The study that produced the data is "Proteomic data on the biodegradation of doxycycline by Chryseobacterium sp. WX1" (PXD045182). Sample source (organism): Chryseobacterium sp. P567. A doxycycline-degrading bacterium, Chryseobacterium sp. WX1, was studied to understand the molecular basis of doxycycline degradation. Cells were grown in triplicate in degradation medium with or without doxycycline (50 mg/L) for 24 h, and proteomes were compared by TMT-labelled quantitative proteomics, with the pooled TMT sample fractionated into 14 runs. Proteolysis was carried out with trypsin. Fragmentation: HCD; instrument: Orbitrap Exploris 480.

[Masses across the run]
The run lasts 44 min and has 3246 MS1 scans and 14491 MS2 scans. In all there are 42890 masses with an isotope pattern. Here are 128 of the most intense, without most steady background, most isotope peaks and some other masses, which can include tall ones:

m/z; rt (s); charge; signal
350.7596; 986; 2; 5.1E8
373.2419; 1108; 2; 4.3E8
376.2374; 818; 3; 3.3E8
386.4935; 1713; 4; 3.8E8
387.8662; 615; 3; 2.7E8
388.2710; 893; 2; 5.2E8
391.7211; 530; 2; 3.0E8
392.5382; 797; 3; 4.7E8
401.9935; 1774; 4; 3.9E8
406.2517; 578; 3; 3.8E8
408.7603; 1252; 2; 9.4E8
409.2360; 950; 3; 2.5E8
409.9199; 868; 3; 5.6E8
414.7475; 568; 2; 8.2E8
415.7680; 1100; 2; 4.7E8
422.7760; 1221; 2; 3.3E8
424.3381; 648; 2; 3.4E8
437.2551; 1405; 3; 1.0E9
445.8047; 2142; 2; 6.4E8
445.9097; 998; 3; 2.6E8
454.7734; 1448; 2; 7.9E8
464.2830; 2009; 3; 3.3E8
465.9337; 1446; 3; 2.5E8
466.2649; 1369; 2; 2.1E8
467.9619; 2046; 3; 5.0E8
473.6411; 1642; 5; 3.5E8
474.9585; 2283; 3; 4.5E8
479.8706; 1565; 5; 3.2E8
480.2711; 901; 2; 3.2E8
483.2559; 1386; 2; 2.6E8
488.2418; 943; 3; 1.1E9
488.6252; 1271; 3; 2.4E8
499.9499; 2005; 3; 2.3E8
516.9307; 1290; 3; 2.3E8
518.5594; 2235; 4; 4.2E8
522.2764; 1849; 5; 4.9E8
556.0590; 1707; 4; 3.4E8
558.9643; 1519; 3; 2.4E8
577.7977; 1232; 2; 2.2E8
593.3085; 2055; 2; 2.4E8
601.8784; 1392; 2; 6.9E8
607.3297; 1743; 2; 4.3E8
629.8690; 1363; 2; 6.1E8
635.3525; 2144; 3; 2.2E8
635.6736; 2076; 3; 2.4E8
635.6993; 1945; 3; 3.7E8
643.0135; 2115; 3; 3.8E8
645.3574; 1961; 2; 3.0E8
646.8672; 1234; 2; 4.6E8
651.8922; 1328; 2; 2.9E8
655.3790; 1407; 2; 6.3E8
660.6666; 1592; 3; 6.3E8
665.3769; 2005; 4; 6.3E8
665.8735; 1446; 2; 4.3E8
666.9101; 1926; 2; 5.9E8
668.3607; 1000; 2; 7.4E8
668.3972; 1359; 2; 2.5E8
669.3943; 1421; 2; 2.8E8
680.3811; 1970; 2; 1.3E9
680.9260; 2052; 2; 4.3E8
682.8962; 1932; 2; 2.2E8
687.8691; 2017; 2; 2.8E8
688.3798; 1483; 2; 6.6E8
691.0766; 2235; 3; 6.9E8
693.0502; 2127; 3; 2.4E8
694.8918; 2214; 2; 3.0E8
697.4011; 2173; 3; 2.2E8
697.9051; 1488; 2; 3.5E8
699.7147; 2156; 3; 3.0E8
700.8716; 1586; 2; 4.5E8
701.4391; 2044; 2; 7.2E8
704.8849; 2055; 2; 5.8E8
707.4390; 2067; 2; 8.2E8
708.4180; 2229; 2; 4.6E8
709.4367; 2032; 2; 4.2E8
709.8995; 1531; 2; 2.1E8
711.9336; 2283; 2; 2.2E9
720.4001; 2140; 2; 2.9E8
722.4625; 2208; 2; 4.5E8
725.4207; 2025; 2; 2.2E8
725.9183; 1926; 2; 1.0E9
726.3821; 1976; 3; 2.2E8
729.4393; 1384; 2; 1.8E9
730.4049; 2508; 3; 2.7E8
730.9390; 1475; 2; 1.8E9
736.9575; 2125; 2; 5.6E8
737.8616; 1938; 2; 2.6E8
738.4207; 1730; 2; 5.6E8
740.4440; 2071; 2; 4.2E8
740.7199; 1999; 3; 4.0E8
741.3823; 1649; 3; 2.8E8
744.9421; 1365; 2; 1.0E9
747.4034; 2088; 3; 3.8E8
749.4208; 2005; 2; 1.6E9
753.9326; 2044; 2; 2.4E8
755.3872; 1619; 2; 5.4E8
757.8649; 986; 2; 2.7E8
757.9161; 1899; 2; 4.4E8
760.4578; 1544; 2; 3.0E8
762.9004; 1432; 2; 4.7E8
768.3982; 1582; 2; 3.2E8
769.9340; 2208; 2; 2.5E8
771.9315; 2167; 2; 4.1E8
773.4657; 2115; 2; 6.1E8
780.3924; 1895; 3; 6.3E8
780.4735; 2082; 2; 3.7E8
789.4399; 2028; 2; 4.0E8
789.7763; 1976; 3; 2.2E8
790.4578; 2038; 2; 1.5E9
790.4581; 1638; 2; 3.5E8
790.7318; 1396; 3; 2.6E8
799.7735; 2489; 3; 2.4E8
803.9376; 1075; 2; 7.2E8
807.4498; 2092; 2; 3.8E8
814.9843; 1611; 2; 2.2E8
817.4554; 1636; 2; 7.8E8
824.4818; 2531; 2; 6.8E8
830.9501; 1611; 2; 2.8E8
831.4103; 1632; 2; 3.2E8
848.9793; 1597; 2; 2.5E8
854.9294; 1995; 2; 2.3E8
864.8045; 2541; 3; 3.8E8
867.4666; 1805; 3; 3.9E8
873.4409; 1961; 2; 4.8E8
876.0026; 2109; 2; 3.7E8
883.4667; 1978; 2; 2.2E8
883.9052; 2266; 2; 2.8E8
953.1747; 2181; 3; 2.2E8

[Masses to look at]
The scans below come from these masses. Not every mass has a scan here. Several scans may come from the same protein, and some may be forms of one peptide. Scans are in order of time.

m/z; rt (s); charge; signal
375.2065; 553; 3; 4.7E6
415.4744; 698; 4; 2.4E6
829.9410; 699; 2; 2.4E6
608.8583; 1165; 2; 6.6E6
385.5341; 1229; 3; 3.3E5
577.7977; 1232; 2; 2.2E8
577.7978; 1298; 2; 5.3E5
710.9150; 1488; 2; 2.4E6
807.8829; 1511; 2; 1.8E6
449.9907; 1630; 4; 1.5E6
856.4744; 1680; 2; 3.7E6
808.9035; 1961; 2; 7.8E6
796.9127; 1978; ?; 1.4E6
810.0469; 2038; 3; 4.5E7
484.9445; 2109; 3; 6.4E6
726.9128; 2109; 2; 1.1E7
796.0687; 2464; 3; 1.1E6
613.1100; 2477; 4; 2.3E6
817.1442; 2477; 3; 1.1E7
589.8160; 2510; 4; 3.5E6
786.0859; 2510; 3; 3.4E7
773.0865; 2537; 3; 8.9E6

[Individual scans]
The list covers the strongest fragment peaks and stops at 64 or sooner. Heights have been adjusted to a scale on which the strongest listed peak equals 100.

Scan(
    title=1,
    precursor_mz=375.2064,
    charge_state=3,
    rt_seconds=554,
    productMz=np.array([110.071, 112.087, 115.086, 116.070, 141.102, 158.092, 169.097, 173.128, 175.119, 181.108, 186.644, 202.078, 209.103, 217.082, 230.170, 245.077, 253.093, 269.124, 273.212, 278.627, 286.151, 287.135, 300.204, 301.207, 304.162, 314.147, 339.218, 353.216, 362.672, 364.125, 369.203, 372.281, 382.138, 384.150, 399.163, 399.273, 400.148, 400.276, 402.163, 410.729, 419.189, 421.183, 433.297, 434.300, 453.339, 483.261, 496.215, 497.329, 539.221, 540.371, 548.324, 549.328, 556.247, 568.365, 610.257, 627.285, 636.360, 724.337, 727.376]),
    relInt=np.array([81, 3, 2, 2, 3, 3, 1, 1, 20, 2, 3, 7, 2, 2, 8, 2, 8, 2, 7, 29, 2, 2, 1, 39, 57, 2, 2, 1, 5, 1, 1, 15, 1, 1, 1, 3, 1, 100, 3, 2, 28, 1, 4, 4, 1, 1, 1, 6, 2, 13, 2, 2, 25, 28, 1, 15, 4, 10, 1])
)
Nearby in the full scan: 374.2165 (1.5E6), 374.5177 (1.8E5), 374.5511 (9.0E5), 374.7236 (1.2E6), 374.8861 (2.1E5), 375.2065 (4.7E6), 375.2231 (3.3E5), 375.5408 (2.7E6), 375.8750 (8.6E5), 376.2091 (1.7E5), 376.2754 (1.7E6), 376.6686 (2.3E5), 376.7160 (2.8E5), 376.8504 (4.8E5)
Potential peptides: {"(tmt)-AVPAHDER": "99%"}
Protein: Leucine--tRNA ligase (leuS, A0AAD0YWU1, Chryseobacterium indologenes)
Peak labels:
m/z 110.071: immonium H
m/z 112.087: immonium R-17
m/z 141.102: internal PA-28
m/z 158.092: y1-17
m/z 169.097: internal PA
m/z 175.119: y1
m/z 181.108: internal AH-28
m/z 209.103: internal AH
m/z 217.082: internal DE-28
m/z 230.170: intact tag
m/z 245.077: internal DE
m/z 253.093: internal HD
m/z 273.212: a1
m/z 278.627: y4^2
m/z 286.151: y2-18
m/z 287.135: y2-17
m/z 301.207: b1
m/z 304.162: y2
m/z 314.147: y5^2
m/z 353.216: b5^2
m/z 362.672: y6^2
m/z 364.125: internal HDE-18
m/z 369.203: prec-18^3
m/z 372.281: a2
m/z 382.138: internal HDE
m/z 400.276: b2
m/z 402.163: y3-17
m/z 410.729: b6^2
m/z 419.189: y3
m/z 421.183: internal PAHD
m/z 497.329: b3
m/z 539.221: y4-17
m/z 540.371: a4
m/z 556.247: y4
m/z 568.365: b4
m/z 610.257: y5-17
m/z 627.285: y5
m/z 724.337: y6

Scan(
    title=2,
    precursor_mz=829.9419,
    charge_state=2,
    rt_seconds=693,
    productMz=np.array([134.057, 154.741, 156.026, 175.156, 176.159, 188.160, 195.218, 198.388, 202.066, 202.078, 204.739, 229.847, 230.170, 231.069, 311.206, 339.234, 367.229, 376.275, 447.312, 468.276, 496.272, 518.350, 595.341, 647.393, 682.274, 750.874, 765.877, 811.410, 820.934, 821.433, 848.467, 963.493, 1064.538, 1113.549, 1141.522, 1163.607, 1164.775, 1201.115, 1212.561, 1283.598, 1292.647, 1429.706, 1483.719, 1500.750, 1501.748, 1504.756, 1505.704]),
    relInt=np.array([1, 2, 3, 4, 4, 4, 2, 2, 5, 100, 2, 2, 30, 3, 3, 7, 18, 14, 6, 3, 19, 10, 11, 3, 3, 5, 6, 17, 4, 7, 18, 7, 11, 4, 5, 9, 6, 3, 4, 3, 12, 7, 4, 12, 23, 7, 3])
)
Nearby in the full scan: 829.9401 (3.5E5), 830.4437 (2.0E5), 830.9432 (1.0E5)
Potential peptides: {"(tmt)-HEVTDSNEAAK(tmt)": "99%"}
Protein: Peptide chain release factor 1 (prfA, A0A411DP41, Chryseobacterium indologenes)
Peak labels:
m/z 230.170: intact tag
m/z 339.234: a1
m/z 367.229: b1
m/z 376.275: y1
m/z 447.312: y2
m/z 468.276: a2
m/z 496.272: b2
m/z 518.350: y3
m/z 595.341: b3
m/z 647.393: y4
m/z 811.410: b5
m/z 820.934: prec-18^2
m/z 821.433: prec-17^2
m/z 848.467: y6
m/z 963.493: y7
m/z 1064.538: y8
m/z 1141.522: b8
m/z 1163.607: y9
m/z 1212.561: b9
m/z 1283.598: b10
m/z 1292.647: y10

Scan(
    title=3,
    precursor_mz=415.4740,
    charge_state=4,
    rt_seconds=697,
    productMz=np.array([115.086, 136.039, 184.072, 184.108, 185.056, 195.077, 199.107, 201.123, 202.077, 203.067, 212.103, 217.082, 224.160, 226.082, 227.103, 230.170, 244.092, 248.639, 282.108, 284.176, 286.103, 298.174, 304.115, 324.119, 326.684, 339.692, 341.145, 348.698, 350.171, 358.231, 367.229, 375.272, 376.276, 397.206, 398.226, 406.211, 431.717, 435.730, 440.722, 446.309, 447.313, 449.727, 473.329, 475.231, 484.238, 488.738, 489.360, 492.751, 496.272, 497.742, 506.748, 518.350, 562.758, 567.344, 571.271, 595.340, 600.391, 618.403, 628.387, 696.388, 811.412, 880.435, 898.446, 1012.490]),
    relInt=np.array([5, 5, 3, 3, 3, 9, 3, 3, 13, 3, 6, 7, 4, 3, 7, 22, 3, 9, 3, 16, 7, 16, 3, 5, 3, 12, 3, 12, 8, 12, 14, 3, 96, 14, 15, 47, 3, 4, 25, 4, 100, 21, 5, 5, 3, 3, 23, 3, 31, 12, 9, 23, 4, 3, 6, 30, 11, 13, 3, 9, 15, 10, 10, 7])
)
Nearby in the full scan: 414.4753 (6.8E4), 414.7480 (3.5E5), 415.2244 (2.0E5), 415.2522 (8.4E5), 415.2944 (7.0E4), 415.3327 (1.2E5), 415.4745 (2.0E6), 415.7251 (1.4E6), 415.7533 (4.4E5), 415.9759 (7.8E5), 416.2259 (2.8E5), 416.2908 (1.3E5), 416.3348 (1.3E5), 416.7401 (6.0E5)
The same neutral mass as scan 2, in a different charge state and at about the same time. The peaks in common include that scan's b1, b2, b3, b5, y1, y2 and y3.
Potential peptides: {"(tmt)-HEVTDSNEAAK(tmt)": "99%"}
Protein: Peptide chain release factor 1 (prfA, A0A411DP41, Chryseobacterium indologenes)
Peak labels:
m/z 185.056: internal DS-18
m/z 201.123: internal VT
m/z 203.067: internal DS
m/z 217.082: internal TD
m/z 224.160: y2^2
m/z 226.082: internal NE-18
m/z 230.170: intact tag
m/z 244.092: internal NE
m/z 248.639: b2^2
m/z 286.103: internal TDS-18
m/z 298.174: b3^2
m/z 304.115: internal TDS
m/z 339.692: b4-18^2
m/z 348.698: b4^2
m/z 367.229: b1
m/z 376.276: y1
m/z 397.206: b5-18^2
m/z 406.211: b5^2
m/z 440.722: b6-18^2
m/z 447.313: y2
m/z 449.727: b6^2
m/z 496.272: b2
m/z 497.742: b7-18^2
m/z 506.748: b7^2
m/z 518.350: y3
m/z 562.758: b8-17^2
m/z 567.344: a3
m/z 571.271: b8^2
m/z 595.340: b3
m/z 696.388: b4
m/z 811.412: b5
m/z 880.435: b6-18
m/z 898.446: b6
m/z 1012.490: b7

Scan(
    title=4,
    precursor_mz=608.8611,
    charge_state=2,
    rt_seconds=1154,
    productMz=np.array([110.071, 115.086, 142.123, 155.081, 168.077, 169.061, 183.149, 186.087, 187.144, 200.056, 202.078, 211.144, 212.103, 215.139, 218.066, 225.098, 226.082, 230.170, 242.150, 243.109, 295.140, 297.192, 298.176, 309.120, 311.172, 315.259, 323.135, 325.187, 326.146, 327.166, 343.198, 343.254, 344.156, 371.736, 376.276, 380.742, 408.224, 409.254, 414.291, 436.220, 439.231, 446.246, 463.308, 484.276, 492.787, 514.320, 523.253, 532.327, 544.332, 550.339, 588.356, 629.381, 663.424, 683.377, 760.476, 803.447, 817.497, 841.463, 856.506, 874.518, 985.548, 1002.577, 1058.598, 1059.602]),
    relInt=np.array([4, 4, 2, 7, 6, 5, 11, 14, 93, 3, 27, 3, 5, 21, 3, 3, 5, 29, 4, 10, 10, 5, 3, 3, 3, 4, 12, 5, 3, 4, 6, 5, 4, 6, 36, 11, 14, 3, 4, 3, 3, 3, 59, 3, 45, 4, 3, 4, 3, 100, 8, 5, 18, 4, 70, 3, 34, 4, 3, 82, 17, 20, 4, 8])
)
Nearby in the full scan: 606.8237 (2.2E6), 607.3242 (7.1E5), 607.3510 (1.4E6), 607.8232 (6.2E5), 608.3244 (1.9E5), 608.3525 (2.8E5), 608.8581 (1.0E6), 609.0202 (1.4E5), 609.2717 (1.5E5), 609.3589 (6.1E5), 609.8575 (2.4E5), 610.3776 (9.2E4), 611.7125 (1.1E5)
Potential peptides: {"TIQGGPLSSK(tmt)": "99%"}
Protein: Pyruvate kinase (pyk, A0A411DI40, Chryseobacterium indologenes)
Peak labels:
m/z 155.081: internal GP
m/z 183.149: internal PL-28
m/z 186.087: internal QG
m/z 187.144: a2
m/z 211.144: internal PL
m/z 212.103: internal GGP
m/z 215.139: b2
m/z 230.170: intact tag
m/z 242.150: internal IQ
m/z 243.109: internal QGG
m/z 298.176: internal PLS
m/z 325.187: b3-18
m/z 343.198: b3
m/z 371.736: y5-18^2
m/z 376.276: y1
m/z 380.742: y5^2
m/z 409.254: y6^2
m/z 439.231: b5-18
m/z 463.308: y2
m/z 492.787: y8-18^2
m/z 532.327: y3-18
m/z 550.339: y3
m/z 663.424: y4
m/z 760.476: y5
m/z 817.497: y6
m/z 856.506: y7-18
m/z 874.518: y7
m/z 985.548: y8-17
m/z 1002.577: y8

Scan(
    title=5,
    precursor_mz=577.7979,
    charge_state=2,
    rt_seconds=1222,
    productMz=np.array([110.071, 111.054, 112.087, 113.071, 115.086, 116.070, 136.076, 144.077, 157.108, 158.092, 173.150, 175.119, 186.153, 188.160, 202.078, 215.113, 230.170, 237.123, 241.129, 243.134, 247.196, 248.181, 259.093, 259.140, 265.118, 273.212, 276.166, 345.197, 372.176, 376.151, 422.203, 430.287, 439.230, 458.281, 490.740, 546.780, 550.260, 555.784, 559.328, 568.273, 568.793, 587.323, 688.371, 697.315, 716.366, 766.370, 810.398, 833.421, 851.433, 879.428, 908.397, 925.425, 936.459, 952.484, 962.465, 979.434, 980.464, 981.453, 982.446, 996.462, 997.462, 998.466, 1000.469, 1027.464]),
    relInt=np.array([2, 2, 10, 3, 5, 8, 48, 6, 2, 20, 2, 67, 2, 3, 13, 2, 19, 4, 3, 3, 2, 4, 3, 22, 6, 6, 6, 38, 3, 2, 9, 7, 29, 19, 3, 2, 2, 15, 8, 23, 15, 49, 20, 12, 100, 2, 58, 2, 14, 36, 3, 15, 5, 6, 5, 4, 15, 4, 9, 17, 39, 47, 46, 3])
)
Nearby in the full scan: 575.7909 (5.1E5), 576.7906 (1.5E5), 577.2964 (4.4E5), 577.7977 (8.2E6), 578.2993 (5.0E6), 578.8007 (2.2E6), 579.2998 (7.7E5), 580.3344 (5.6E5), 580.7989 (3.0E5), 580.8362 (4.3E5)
Potential peptides: {"(tmt)-DIEEYTR": "99%"}
Protein: Bifunctional protein FolD (folD, A0A411DP87, Chryseobacterium indologenes)
Peak labels:
m/z 112.087: immonium R-17
m/z 136.076: immonium Y
m/z 157.108: y1-18
m/z 158.092: y1-17
m/z 175.119: y1
m/z 230.170: intact tag
m/z 237.123: internal YT-28
m/z 243.134: internal IE
m/z 259.093: internal EE
m/z 259.140: y2-17
m/z 265.118: internal YT
m/z 276.166: y2
m/z 345.197: b1
m/z 372.176: internal IEE
m/z 422.203: y3-17
m/z 430.287: a2
m/z 439.230: y3
m/z 458.281: b2
m/z 550.260: y4-18
m/z 559.328: a3
m/z 568.273: y4
m/z 568.793: prec-18^2
m/z 587.323: b3
m/z 688.371: a4
m/z 697.315: y5
m/z 716.366: b4
m/z 810.398: y6
m/z 851.433: a5
m/z 879.428: b5
m/z 962.465: b6-18

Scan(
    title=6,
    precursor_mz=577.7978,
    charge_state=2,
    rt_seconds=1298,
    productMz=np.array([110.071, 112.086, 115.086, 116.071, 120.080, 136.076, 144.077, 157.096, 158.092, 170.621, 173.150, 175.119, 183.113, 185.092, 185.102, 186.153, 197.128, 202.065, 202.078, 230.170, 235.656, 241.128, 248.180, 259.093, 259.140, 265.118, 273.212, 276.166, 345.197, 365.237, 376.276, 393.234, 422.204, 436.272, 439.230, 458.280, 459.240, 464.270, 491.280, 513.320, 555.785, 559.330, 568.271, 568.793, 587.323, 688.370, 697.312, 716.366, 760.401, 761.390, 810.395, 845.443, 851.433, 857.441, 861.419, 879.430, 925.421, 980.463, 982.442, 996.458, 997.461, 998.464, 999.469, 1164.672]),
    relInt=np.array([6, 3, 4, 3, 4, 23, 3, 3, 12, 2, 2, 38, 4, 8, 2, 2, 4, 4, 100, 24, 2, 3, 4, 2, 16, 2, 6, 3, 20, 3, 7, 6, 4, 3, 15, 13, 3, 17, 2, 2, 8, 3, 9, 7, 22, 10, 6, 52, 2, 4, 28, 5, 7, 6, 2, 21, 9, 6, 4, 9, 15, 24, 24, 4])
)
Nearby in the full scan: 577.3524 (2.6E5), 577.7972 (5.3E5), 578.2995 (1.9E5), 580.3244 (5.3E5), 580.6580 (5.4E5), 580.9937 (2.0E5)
The same precursor as scan 5. The peaks in common include that scan's b4, b5, y1, y2, y3, y4, y5 and y6.
Potential peptides: {"(tmt)-DIEEYTR": "99%"}
Protein: Bifunctional protein FolD (folD, A0A411DP87, Chryseobacterium indologenes)
Peak labels:
m/z 112.086: immonium R-17
m/z 136.076: immonium Y
m/z 158.092: y1-17
m/z 175.119: y1
m/z 230.170: intact tag
m/z 259.093: internal EE
m/z 259.140: y2-17
m/z 265.118: internal YT
m/z 276.166: y2
m/z 345.197: b1
m/z 422.204: y3-17
m/z 439.230: y3
m/z 458.280: b2
m/z 559.330: a3
m/z 568.271: y4
m/z 568.793: prec-18^2
m/z 587.323: b3
m/z 688.370: a4
m/z 697.312: y5
m/z 716.366: b4
m/z 810.395: y6
m/z 851.433: a5
m/z 861.419: b5-18
m/z 879.430: b5

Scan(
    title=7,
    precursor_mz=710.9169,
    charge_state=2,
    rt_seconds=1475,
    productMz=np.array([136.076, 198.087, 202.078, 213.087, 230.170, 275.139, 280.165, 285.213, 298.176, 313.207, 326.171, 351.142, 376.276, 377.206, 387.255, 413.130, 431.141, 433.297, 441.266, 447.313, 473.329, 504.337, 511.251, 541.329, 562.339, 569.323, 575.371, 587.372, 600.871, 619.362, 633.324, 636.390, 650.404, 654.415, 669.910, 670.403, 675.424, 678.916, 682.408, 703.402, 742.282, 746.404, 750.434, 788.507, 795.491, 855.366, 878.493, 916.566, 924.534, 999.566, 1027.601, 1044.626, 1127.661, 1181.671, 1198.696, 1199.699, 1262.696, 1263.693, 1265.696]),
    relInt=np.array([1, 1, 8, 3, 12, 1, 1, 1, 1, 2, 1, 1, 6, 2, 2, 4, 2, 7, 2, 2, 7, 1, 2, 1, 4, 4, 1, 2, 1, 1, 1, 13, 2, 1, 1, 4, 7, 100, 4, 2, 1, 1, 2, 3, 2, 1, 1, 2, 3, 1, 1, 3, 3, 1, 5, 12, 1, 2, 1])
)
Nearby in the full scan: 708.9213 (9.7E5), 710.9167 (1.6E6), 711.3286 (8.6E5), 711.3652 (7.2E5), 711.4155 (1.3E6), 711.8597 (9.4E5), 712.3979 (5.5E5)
Potential peptides: {"(tmt)-M(ox)QQILEGK(tmt)": "90%"}
Protein: Leucine--tRNA ligase (leuS, A0AAD0YWU1, Chryseobacterium indologenes)
Peak labels:
m/z 230.170: intact tag
m/z 376.276: y1
m/z 377.206: b1
m/z 433.297: y2
m/z 441.266: b2-64
m/z 562.339: y3
m/z 569.323: b3-64
m/z 633.324: b3
m/z 675.424: y4
m/z 678.916: prec-64^2
m/z 682.408: b4-64
m/z 746.404: b4
m/z 788.507: y5
m/z 795.491: b5-64
m/z 916.566: y6
m/z 924.534: b6-64
m/z 1027.601: y7-17
m/z 1044.626: y7

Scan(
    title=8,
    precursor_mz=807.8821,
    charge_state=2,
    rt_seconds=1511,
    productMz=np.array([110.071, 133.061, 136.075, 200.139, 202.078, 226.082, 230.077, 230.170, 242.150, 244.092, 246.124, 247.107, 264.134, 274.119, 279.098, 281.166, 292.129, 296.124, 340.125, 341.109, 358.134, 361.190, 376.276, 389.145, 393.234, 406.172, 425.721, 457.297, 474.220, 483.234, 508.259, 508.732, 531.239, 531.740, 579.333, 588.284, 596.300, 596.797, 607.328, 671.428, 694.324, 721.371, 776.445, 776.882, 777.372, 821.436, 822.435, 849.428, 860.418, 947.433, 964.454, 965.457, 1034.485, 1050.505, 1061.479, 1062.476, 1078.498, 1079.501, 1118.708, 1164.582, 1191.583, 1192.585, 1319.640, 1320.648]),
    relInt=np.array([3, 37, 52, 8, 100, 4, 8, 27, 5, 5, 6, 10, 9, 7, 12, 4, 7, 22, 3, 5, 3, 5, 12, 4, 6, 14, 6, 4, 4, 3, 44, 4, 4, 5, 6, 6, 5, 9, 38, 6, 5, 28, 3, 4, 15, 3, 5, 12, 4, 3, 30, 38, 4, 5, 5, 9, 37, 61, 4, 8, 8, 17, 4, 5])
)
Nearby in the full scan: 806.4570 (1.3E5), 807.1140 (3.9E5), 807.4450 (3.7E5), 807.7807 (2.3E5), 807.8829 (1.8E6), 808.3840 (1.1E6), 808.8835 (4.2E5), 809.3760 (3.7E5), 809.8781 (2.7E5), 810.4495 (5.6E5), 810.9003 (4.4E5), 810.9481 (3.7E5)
Potential peptides: {"(tmt)-YDVNQDNIQYN": "99%"}
Protein: TonB-dependent receptor (EU348_12575, A0A411DNN0, Chryseobacterium indologenes)
Peak labels:
m/z 133.061: y1
m/z 136.075: immonium Y
m/z 230.077: internal DN
m/z 230.170: intact tag
m/z 242.150: internal IQ
m/z 244.092: internal QD
m/z 264.134: internal QY-28
m/z 279.098: y2-17
m/z 292.129: internal QY
m/z 296.124: y2
m/z 358.134: internal NQD
m/z 393.234: b1
m/z 406.172: y3-18
m/z 508.259: b2
m/z 579.333: a3
m/z 607.328: b3
m/z 721.371: b4
m/z 821.436: a5
m/z 849.428: b5
m/z 947.433: b6-17
m/z 964.454: b6
m/z 1050.505: a7
m/z 1061.479: b7-17
m/z 1078.498: b7
m/z 1191.583: b8
m/z 1319.640: b9
m/z 1320.648: b9 isotope

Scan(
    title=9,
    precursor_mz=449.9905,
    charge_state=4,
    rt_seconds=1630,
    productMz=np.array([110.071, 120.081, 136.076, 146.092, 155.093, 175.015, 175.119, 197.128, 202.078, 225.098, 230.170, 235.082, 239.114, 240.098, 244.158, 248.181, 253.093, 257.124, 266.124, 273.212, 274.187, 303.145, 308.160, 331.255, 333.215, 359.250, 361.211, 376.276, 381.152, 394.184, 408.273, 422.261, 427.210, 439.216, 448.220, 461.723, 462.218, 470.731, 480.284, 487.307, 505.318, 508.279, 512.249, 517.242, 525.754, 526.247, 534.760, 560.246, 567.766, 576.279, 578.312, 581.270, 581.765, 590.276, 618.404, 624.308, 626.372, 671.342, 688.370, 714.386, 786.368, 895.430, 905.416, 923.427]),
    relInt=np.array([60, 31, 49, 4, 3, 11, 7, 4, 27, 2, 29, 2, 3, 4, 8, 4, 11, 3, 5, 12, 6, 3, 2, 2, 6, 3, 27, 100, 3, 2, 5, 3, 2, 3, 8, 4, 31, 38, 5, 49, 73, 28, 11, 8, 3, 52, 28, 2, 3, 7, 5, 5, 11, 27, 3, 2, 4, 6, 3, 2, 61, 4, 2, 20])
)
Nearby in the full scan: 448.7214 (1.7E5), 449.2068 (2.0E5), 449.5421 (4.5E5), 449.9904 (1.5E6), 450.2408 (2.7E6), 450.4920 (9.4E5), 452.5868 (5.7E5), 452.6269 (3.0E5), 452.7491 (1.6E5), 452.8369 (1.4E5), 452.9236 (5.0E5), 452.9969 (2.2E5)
Potential peptides: {"(tmt)-MFYDHQQIEK(tmt)": "99%"}
Protein: Leucine--tRNA ligase (leuS, A0AAD0YWU1, Chryseobacterium indologenes)
Peak labels:
m/z 110.071: immonium H
m/z 120.081: immonium F
m/z 136.076: immonium Y
m/z 225.098: internal DH-28
m/z 230.170: intact tag
m/z 244.158: y2-18^2
m/z 253.093: internal DH
m/z 257.124: internal QQ
m/z 266.124: internal HQ
m/z 333.215: a1
m/z 359.250: y1-17
m/z 361.211: b1
m/z 376.276: y1
m/z 381.152: internal DHQ
m/z 394.184: internal HQQ
m/z 462.218: b5^2
m/z 480.284: a2
m/z 487.307: y2-18
m/z 505.318: y2
m/z 508.279: b2
m/z 517.242: b6-18^2
m/z 526.247: b6^2
m/z 581.270: b7-18^2
m/z 581.765: b7-17^2
m/z 590.276: b7^2
m/z 618.404: y3
m/z 671.342: b3
m/z 786.368: b4
m/z 895.430: a5
m/z 905.416: b5-18
m/z 923.427: b5

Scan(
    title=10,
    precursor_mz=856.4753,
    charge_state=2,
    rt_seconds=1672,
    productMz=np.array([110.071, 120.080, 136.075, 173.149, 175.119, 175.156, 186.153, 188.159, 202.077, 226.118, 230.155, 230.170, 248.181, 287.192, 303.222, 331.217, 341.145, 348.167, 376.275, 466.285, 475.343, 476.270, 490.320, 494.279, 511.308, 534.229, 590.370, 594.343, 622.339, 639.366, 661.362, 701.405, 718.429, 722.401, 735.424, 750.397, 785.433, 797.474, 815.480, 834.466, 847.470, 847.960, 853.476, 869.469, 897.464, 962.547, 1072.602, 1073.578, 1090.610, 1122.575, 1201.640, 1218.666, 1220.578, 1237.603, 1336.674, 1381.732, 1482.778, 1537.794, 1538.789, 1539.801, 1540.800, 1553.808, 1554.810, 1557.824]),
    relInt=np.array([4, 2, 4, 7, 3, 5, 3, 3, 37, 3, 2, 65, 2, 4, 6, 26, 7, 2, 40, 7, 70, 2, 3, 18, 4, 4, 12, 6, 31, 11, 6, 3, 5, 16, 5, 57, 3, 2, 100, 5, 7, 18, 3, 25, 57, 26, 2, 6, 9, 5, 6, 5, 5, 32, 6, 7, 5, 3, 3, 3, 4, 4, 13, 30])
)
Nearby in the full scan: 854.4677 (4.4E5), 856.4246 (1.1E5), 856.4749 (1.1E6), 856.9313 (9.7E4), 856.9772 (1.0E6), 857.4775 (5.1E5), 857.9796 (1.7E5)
Potential peptides: {"(tmt)-TYQQFPQDVK(tmt)": "99%"}
Protein: Pyruvate kinase (pyk, A0A411DI40, Chryseobacterium indologenes)
Peak labels:
m/z 120.080: immonium F
m/z 136.075: immonium Y
m/z 226.118: internal PQ
m/z 230.170: intact tag
m/z 303.222: a1
m/z 331.217: b1
m/z 341.145: internal PQD
m/z 376.275: y1
m/z 466.285: a2
m/z 475.343: y2
m/z 476.270: b2-18
m/z 494.279: b2
m/z 590.370: y3
m/z 594.343: a3
m/z 622.339: b3
m/z 701.405: y4-17
m/z 718.429: y4
m/z 722.401: a4
m/z 750.397: b4
m/z 797.474: y5-18
m/z 815.480: y5
m/z 847.470: prec-18^2
m/z 847.960: prec-17^2
m/z 869.469: a5
m/z 897.464: b5
m/z 962.547: y6
m/z 1072.602: y7-18
m/z 1073.578: y7-17
m/z 1090.610: y7
m/z 1122.575: b7
m/z 1201.640: y8-17
m/z 1218.666: y8
m/z 1220.578: b8-17
m/z 1237.603: b8
m/z 1336.674: b9
m/z 1381.732: y9

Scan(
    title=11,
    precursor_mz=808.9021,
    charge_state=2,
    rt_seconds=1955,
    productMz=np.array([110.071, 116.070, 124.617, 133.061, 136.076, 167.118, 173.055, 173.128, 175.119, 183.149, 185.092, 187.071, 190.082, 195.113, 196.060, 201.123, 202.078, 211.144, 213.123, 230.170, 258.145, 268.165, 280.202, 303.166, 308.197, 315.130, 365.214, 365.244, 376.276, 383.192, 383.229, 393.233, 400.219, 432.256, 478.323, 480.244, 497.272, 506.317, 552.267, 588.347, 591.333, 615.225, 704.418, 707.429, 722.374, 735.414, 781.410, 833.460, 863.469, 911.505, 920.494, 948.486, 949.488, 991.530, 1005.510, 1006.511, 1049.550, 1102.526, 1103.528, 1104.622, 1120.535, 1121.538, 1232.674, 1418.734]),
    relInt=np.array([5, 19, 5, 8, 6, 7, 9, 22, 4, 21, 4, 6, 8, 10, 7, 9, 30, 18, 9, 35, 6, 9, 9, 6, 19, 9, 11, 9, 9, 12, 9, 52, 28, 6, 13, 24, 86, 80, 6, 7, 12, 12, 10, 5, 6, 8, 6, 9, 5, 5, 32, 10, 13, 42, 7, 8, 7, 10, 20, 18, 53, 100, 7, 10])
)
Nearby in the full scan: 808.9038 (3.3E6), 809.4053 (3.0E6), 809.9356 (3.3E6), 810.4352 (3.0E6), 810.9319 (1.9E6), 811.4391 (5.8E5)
Potential peptides: {"(tmt)-YLPTEDGDPPLGN": "99%"}
Protein: Leucine--tRNA ligase (leuS, A0AAD0YWU1, Chryseobacterium indologenes)
Peak labels:
m/z 133.061: y1
m/z 136.076: immonium Y
m/z 167.118: internal PP-28
m/z 173.055: y2-17
m/z 183.149: internal LP-28
m/z 190.082: y2
m/z 195.113: internal PP
m/z 211.144: internal LP
m/z 230.170: intact tag
m/z 268.165: internal PLG
m/z 303.166: y3
m/z 308.197: internal PPL
m/z 383.192: y4-17
m/z 393.233: b1
m/z 400.219: y4
m/z 478.323: a2
m/z 480.244: y5-17
m/z 497.272: y5
m/z 506.317: b2
m/z 615.225: internal PTEDGD
m/z 704.418: b4
m/z 833.460: b5
m/z 920.494: a6
m/z 948.486: b6
m/z 1005.510: b7
m/z 1006.511: b7 isotope
m/z 1102.526: b8-18
m/z 1120.535: b8

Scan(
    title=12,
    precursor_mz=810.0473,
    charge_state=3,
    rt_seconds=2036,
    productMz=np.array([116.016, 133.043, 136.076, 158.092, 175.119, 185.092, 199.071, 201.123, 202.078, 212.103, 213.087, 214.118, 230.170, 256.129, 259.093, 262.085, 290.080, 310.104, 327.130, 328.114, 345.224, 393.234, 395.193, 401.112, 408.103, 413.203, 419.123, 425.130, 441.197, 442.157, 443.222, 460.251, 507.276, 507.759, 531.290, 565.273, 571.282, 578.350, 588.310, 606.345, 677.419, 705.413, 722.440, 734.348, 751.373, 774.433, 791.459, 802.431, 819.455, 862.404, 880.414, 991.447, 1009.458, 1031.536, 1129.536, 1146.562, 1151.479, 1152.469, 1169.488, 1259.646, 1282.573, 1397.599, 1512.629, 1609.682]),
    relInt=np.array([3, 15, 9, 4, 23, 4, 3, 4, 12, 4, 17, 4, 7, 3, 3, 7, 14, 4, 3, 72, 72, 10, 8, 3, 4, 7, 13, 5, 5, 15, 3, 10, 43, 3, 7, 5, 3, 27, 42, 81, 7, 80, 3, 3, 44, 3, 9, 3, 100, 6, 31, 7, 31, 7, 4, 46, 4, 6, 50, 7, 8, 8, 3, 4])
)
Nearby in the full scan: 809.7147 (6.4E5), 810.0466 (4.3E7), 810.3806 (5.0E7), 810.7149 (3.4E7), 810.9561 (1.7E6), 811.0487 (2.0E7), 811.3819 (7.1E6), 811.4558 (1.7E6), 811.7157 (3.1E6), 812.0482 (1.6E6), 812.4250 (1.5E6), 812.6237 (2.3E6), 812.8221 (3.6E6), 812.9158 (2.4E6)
Potential peptides: {"(tmt)-YNVVNPDDIC(cam)EEYGADGLR": "99%"}
Protein: Leucine--tRNA ligase (leuS, A0AAD0YWU1, Chryseobacterium indologenes)
Peak labels:
m/z 133.043: immonium C(cam)
m/z 136.076: immonium Y
m/z 158.092: y1-17
m/z 175.119: y1
m/z 185.092: internal PD-28
m/z 212.103: internal NP
m/z 213.087: internal PD
m/z 214.118: internal NV
m/z 230.170: intact tag
m/z 259.093: internal EE
m/z 262.085: internal C(cam)E-28
m/z 290.080: internal C(cam)E
m/z 327.130: internal NPD
m/z 328.114: internal PDD
m/z 345.224: y3
m/z 393.234: b1
m/z 401.112: internal C(cam)EE-18
m/z 419.123: internal C(cam)EE
m/z 441.197: internal PDDI
m/z 442.157: internal NPDD
m/z 443.222: y4-17
m/z 460.251: y4
m/z 507.276: b2
m/z 531.290: y5
m/z 571.282: y6-17
m/z 578.350: a3
m/z 588.310: y6
m/z 606.345: b3
m/z 677.419: a4
m/z 705.413: b4
m/z 734.348: y7-17
m/z 751.373: y7
m/z 791.459: a5
m/z 802.431: b5-17
m/z 819.455: b5
m/z 862.404: y8-18
m/z 880.414: y8
m/z 991.447: y9-18
m/z 1009.458: y9
m/z 1031.536: b7
m/z 1129.536: b8-17
m/z 1146.562: b8
m/z 1151.479: y10-18
m/z 1152.469: y10-17
m/z 1169.488: y10
m/z 1259.646: b9
m/z 1282.573: y11
m/z 1397.599: y12
m/z 1512.629: y13
m/z 1609.682: y14

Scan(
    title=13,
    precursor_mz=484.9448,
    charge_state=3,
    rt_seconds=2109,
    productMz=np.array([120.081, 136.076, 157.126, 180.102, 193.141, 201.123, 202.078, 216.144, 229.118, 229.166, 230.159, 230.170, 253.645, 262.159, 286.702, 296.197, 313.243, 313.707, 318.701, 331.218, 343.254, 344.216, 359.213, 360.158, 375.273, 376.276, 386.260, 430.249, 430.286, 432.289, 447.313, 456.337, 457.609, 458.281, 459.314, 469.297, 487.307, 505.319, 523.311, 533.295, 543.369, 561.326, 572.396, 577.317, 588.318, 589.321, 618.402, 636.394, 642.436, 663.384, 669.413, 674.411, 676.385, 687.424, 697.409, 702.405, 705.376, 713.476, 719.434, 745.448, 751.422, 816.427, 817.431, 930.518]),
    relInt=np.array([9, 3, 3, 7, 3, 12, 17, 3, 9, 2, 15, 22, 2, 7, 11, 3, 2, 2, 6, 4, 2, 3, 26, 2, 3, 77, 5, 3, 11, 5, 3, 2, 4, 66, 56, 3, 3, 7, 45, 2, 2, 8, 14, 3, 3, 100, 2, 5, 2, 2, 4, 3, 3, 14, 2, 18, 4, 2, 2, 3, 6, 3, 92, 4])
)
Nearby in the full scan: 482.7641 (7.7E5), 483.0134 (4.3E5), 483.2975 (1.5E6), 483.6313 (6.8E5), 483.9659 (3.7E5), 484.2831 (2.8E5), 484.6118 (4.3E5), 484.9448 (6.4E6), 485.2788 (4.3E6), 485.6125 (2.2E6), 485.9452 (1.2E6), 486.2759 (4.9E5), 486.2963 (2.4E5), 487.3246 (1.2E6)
Potential peptides: {"(tmt)-EVMLDLM(ox)K(tmt)": "99%"}
Protein: Pyruvate kinase (pyk, A0A411DI40, Chryseobacterium indologenes)
Peak labels:
m/z 201.123: internal LD-28
m/z 229.118: internal LD
m/z 230.159: y2-64^2
m/z 230.170: intact tag
m/z 253.645: y2-17^2
m/z 262.159: y2^2
m/z 286.702: y3-64^2
m/z 318.701: y3^2
m/z 331.218: a1
m/z 359.213: b1
m/z 360.158: internal MLD
m/z 376.276: y1
m/z 430.286: a2
m/z 458.281: b2
m/z 459.314: y2-64
m/z 523.311: y2
m/z 561.326: a3
m/z 572.396: y3-64
m/z 589.321: b3
m/z 636.394: y3
m/z 674.411: a4
m/z 687.424: y4-64
m/z 702.405: b4
m/z 751.422: y4
m/z 817.431: b5
m/z 930.518: b6

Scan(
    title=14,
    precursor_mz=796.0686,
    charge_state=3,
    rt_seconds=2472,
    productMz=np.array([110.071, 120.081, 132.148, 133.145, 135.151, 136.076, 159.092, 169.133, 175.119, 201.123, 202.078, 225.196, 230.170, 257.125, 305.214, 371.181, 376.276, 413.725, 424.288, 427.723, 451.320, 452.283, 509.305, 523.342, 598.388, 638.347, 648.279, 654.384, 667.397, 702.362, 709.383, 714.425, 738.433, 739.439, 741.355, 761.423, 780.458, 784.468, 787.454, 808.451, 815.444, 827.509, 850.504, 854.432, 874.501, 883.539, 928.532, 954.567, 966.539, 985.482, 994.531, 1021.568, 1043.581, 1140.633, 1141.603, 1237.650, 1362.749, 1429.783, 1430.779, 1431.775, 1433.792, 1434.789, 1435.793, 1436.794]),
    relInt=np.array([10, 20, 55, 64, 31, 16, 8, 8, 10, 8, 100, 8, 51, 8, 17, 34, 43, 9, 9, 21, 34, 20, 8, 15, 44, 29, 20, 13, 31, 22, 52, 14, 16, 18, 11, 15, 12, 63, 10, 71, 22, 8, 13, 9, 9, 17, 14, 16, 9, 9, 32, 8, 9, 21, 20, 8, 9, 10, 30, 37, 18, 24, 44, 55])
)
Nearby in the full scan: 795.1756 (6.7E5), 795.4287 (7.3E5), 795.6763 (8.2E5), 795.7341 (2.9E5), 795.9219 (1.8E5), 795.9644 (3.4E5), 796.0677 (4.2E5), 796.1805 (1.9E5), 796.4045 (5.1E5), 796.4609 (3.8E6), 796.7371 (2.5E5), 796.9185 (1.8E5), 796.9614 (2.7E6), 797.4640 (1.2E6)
Potential peptides: {"(tmt)-MHGADLMYSEFISSEGLIR isolated at M+1": "75%"}
Protein: tRNA-dihydrouridine synthase (dusB, A0A411DKI5, Chryseobacterium indologenes), if the peptide is right
Peak labels:
m/z 110.071: immonium H
m/z 120.081: immonium F
m/z 136.076: immonium Y
m/z 175.119: y1
m/z 230.170: intact tag
m/z 371.181: b5^2
m/z 427.723: b6^2
m/z 741.355: b5
m/z 761.423: y7
m/z 854.432: b6
m/z 874.501: y8
m/z 985.482: b7
m/z 1021.568: y9
m/z 1237.650: y11

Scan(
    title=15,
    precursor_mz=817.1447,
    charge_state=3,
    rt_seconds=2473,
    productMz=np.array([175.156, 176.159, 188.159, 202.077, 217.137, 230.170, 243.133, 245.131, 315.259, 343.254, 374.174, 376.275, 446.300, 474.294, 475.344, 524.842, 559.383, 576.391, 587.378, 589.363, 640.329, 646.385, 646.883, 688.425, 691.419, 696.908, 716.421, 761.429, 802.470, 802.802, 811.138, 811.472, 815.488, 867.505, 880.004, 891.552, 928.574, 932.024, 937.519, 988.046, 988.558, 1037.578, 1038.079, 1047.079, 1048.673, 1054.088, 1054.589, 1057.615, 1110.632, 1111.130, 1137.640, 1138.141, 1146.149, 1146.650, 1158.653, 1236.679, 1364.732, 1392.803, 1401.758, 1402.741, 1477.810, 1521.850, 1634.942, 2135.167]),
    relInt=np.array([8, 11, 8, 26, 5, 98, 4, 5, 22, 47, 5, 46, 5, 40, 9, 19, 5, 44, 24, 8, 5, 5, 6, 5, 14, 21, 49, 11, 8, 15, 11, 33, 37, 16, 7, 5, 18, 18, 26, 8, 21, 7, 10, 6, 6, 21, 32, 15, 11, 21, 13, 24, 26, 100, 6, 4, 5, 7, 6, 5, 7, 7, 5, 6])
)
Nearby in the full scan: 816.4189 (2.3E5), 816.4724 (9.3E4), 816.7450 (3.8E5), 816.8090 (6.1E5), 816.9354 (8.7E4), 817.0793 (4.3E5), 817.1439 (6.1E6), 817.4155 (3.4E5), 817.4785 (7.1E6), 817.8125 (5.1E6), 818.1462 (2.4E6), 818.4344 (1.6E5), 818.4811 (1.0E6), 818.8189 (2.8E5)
Potential peptides: {"(tmt)-LMLEVIETNEK(tmt)DTVK(tmt)": "99%"}
Protein: Pyruvate kinase (pyk, A0A411DI40, Chryseobacterium indologenes)
Peak labels:
m/z 217.137: internal ML-28
m/z 230.170: intact tag
m/z 243.133: internal LE
m/z 245.131: internal ML
m/z 315.259: a1
m/z 343.254: b1
m/z 374.174: internal MLE
m/z 376.275: y1
m/z 446.300: a2
m/z 474.294: b2
m/z 475.344: y2
m/z 524.842: y5^2
m/z 559.383: a3
m/z 576.391: y3
m/z 587.378: b3
m/z 589.363: y6^2
m/z 646.385: y7^2
m/z 646.883: y7^2 isotope
m/z 688.425: a4
m/z 691.419: y4
m/z 696.908: y8^2
m/z 716.421: b4
m/z 761.429: y9^2
m/z 811.138: prec-18^3
m/z 811.472: prec-17^3
m/z 815.488: b5
m/z 867.505: y11^2
m/z 880.004: b11^2
m/z 928.574: b6
m/z 932.024: y12^2
m/z 937.519: b12^2
m/z 988.046: b13^2
m/z 1037.578: b14^2
m/z 1038.079: b14^2 isotope
m/z 1048.673: y5
m/z 1054.088: y14^2
m/z 1054.589: y14^2 isotope
m/z 1057.615: b7
m/z 1158.653: b8
m/z 1392.803: y8
m/z 1401.758: b10
m/z 1521.850: y9
m/z 1634.942: y10

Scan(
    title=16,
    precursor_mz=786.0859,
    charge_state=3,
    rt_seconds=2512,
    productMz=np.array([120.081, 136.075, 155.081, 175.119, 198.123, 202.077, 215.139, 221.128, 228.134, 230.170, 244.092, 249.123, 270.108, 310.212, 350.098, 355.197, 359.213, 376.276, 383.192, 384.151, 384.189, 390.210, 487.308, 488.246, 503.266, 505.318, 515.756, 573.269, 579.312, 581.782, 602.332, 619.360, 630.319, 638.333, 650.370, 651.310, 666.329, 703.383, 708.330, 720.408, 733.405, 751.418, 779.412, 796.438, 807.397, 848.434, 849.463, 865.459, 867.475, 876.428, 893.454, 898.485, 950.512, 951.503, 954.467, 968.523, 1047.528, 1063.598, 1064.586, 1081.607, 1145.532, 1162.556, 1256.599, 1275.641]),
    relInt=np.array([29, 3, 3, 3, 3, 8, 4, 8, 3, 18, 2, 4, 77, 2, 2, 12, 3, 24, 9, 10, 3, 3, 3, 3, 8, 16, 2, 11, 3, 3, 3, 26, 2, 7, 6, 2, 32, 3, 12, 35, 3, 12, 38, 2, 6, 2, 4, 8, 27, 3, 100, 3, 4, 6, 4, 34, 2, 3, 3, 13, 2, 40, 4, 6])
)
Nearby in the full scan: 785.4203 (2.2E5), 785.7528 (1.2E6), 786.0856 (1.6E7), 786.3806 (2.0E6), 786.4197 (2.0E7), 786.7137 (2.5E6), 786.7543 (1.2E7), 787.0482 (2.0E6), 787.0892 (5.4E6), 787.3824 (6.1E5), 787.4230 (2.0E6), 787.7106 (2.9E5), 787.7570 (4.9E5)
Potential peptides: {"(tmt)-EGSYLNPGDILTFTNEK(tmt)": "99%"}
Protein: Pyruvate kinase (pyk, A0A411DI40, Chryseobacterium indologenes)
Peak labels:
m/z 120.081: immonium F
m/z 136.075: immonium Y
m/z 155.081: internal PG
m/z 215.139: internal LT
m/z 221.128: internal TF-28
m/z 228.134: internal LN
m/z 230.170: intact tag
m/z 244.092: internal NE
m/z 249.123: internal TF
m/z 270.108: internal PGD
m/z 359.213: b1
m/z 376.276: y1
m/z 383.192: internal PGDI
m/z 384.151: internal NPGD
m/z 487.308: y2-18
m/z 488.246: internal YLNP
m/z 503.266: b3
m/z 505.318: y2
m/z 602.332: y3-17
m/z 619.360: y3
m/z 638.333: a4
m/z 666.329: b4
m/z 703.383: y4-17
m/z 720.408: y4
m/z 751.418: a5
m/z 779.412: b5
m/z 849.463: y5-18
m/z 865.459: a6
m/z 867.475: y5
m/z 876.428: b6-17
m/z 893.454: b6
m/z 950.512: y6-18
m/z 951.503: y6-17
m/z 968.523: y6
m/z 1047.528: b8
m/z 1063.598: y7-18
m/z 1064.586: y7-17
m/z 1081.607: y7
m/z 1145.532: b9-17
m/z 1162.556: b9
m/z 1275.641: b10

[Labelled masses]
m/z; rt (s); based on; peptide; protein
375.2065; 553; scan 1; (tmt)-AVPAHDER; leuS
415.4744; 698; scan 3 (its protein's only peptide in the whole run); (tmt)-HEVTDSNEAAK(tmt); prfA (rests on one peptide)
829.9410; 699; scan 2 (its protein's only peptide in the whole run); (tmt)-HEVTDSNEAAK(tmt); prfA (rests on one peptide)
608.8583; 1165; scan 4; TIQGGPLSSK(tmt); pyk
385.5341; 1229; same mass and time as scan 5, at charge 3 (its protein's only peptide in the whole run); (tmt)-DIEEYTR; folD (rests on one peptide)
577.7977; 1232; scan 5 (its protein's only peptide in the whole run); (tmt)-DIEEYTR; folD (rests on one peptide)
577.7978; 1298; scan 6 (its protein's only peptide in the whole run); (tmt)-DIEEYTR; folD (rests on one peptide)
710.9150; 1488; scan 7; (tmt)-M(ox)QQILEGK(tmt); leuS
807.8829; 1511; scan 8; (tmt)-YDVNQDNIQYN; TonB-dependent receptor (A0A411DNN0)
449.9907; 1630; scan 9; (tmt)-MFYDHQQIEK(tmt); leuS
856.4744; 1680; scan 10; (tmt)-TYQQFPQDVK(tmt); pyk
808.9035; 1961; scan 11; (tmt)-YLPTEDGDPPLGN; leuS
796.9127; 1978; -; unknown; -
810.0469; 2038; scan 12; (tmt)-YNVVNPDDIC(cam)EEYGADGLR; leuS
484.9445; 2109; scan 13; (tmt)-EVMLDLM(ox)K(tmt); pyk
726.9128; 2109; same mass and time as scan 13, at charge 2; (tmt)-EVMLDLM(ox)K(tmt); pyk
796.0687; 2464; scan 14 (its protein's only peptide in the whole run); (tmt)-MHGADLMYSEFISSEGLIR isolated at M+1 (uncertain); dusB, if the peptide is right (rests on one peptide)
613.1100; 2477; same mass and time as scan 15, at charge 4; (tmt)-LMLEVIETNEK(tmt)DTVK(tmt); pyk
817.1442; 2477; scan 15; (tmt)-LMLEVIETNEK(tmt)DTVK(tmt); pyk
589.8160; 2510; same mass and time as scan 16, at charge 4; (tmt)-EGSYLNPGDILTFTNEK(tmt); pyk
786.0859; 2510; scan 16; (tmt)-EGSYLNPGDILTFTNEK(tmt); pyk
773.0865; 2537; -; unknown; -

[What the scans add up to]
- Scans 1, 7, 9, 11 and 12: 5 peptides of Leucine--tRNA ligase (leuS, A0AAD0YWU1, Chryseobacterium indologenes). These scans cover residues 1-10, 394-401, 513-525, 718-736 and 913-920 of its 937 residues.
- Scans 4, 10, 13, 15 and 16: 5 peptides of Pyruvate kinase (pyk, A0A411DI40, Chryseobacterium indologenes). These scans cover residues 22-29, 83-99, 110-119, 131-145 and 148-157 of its 481 residues.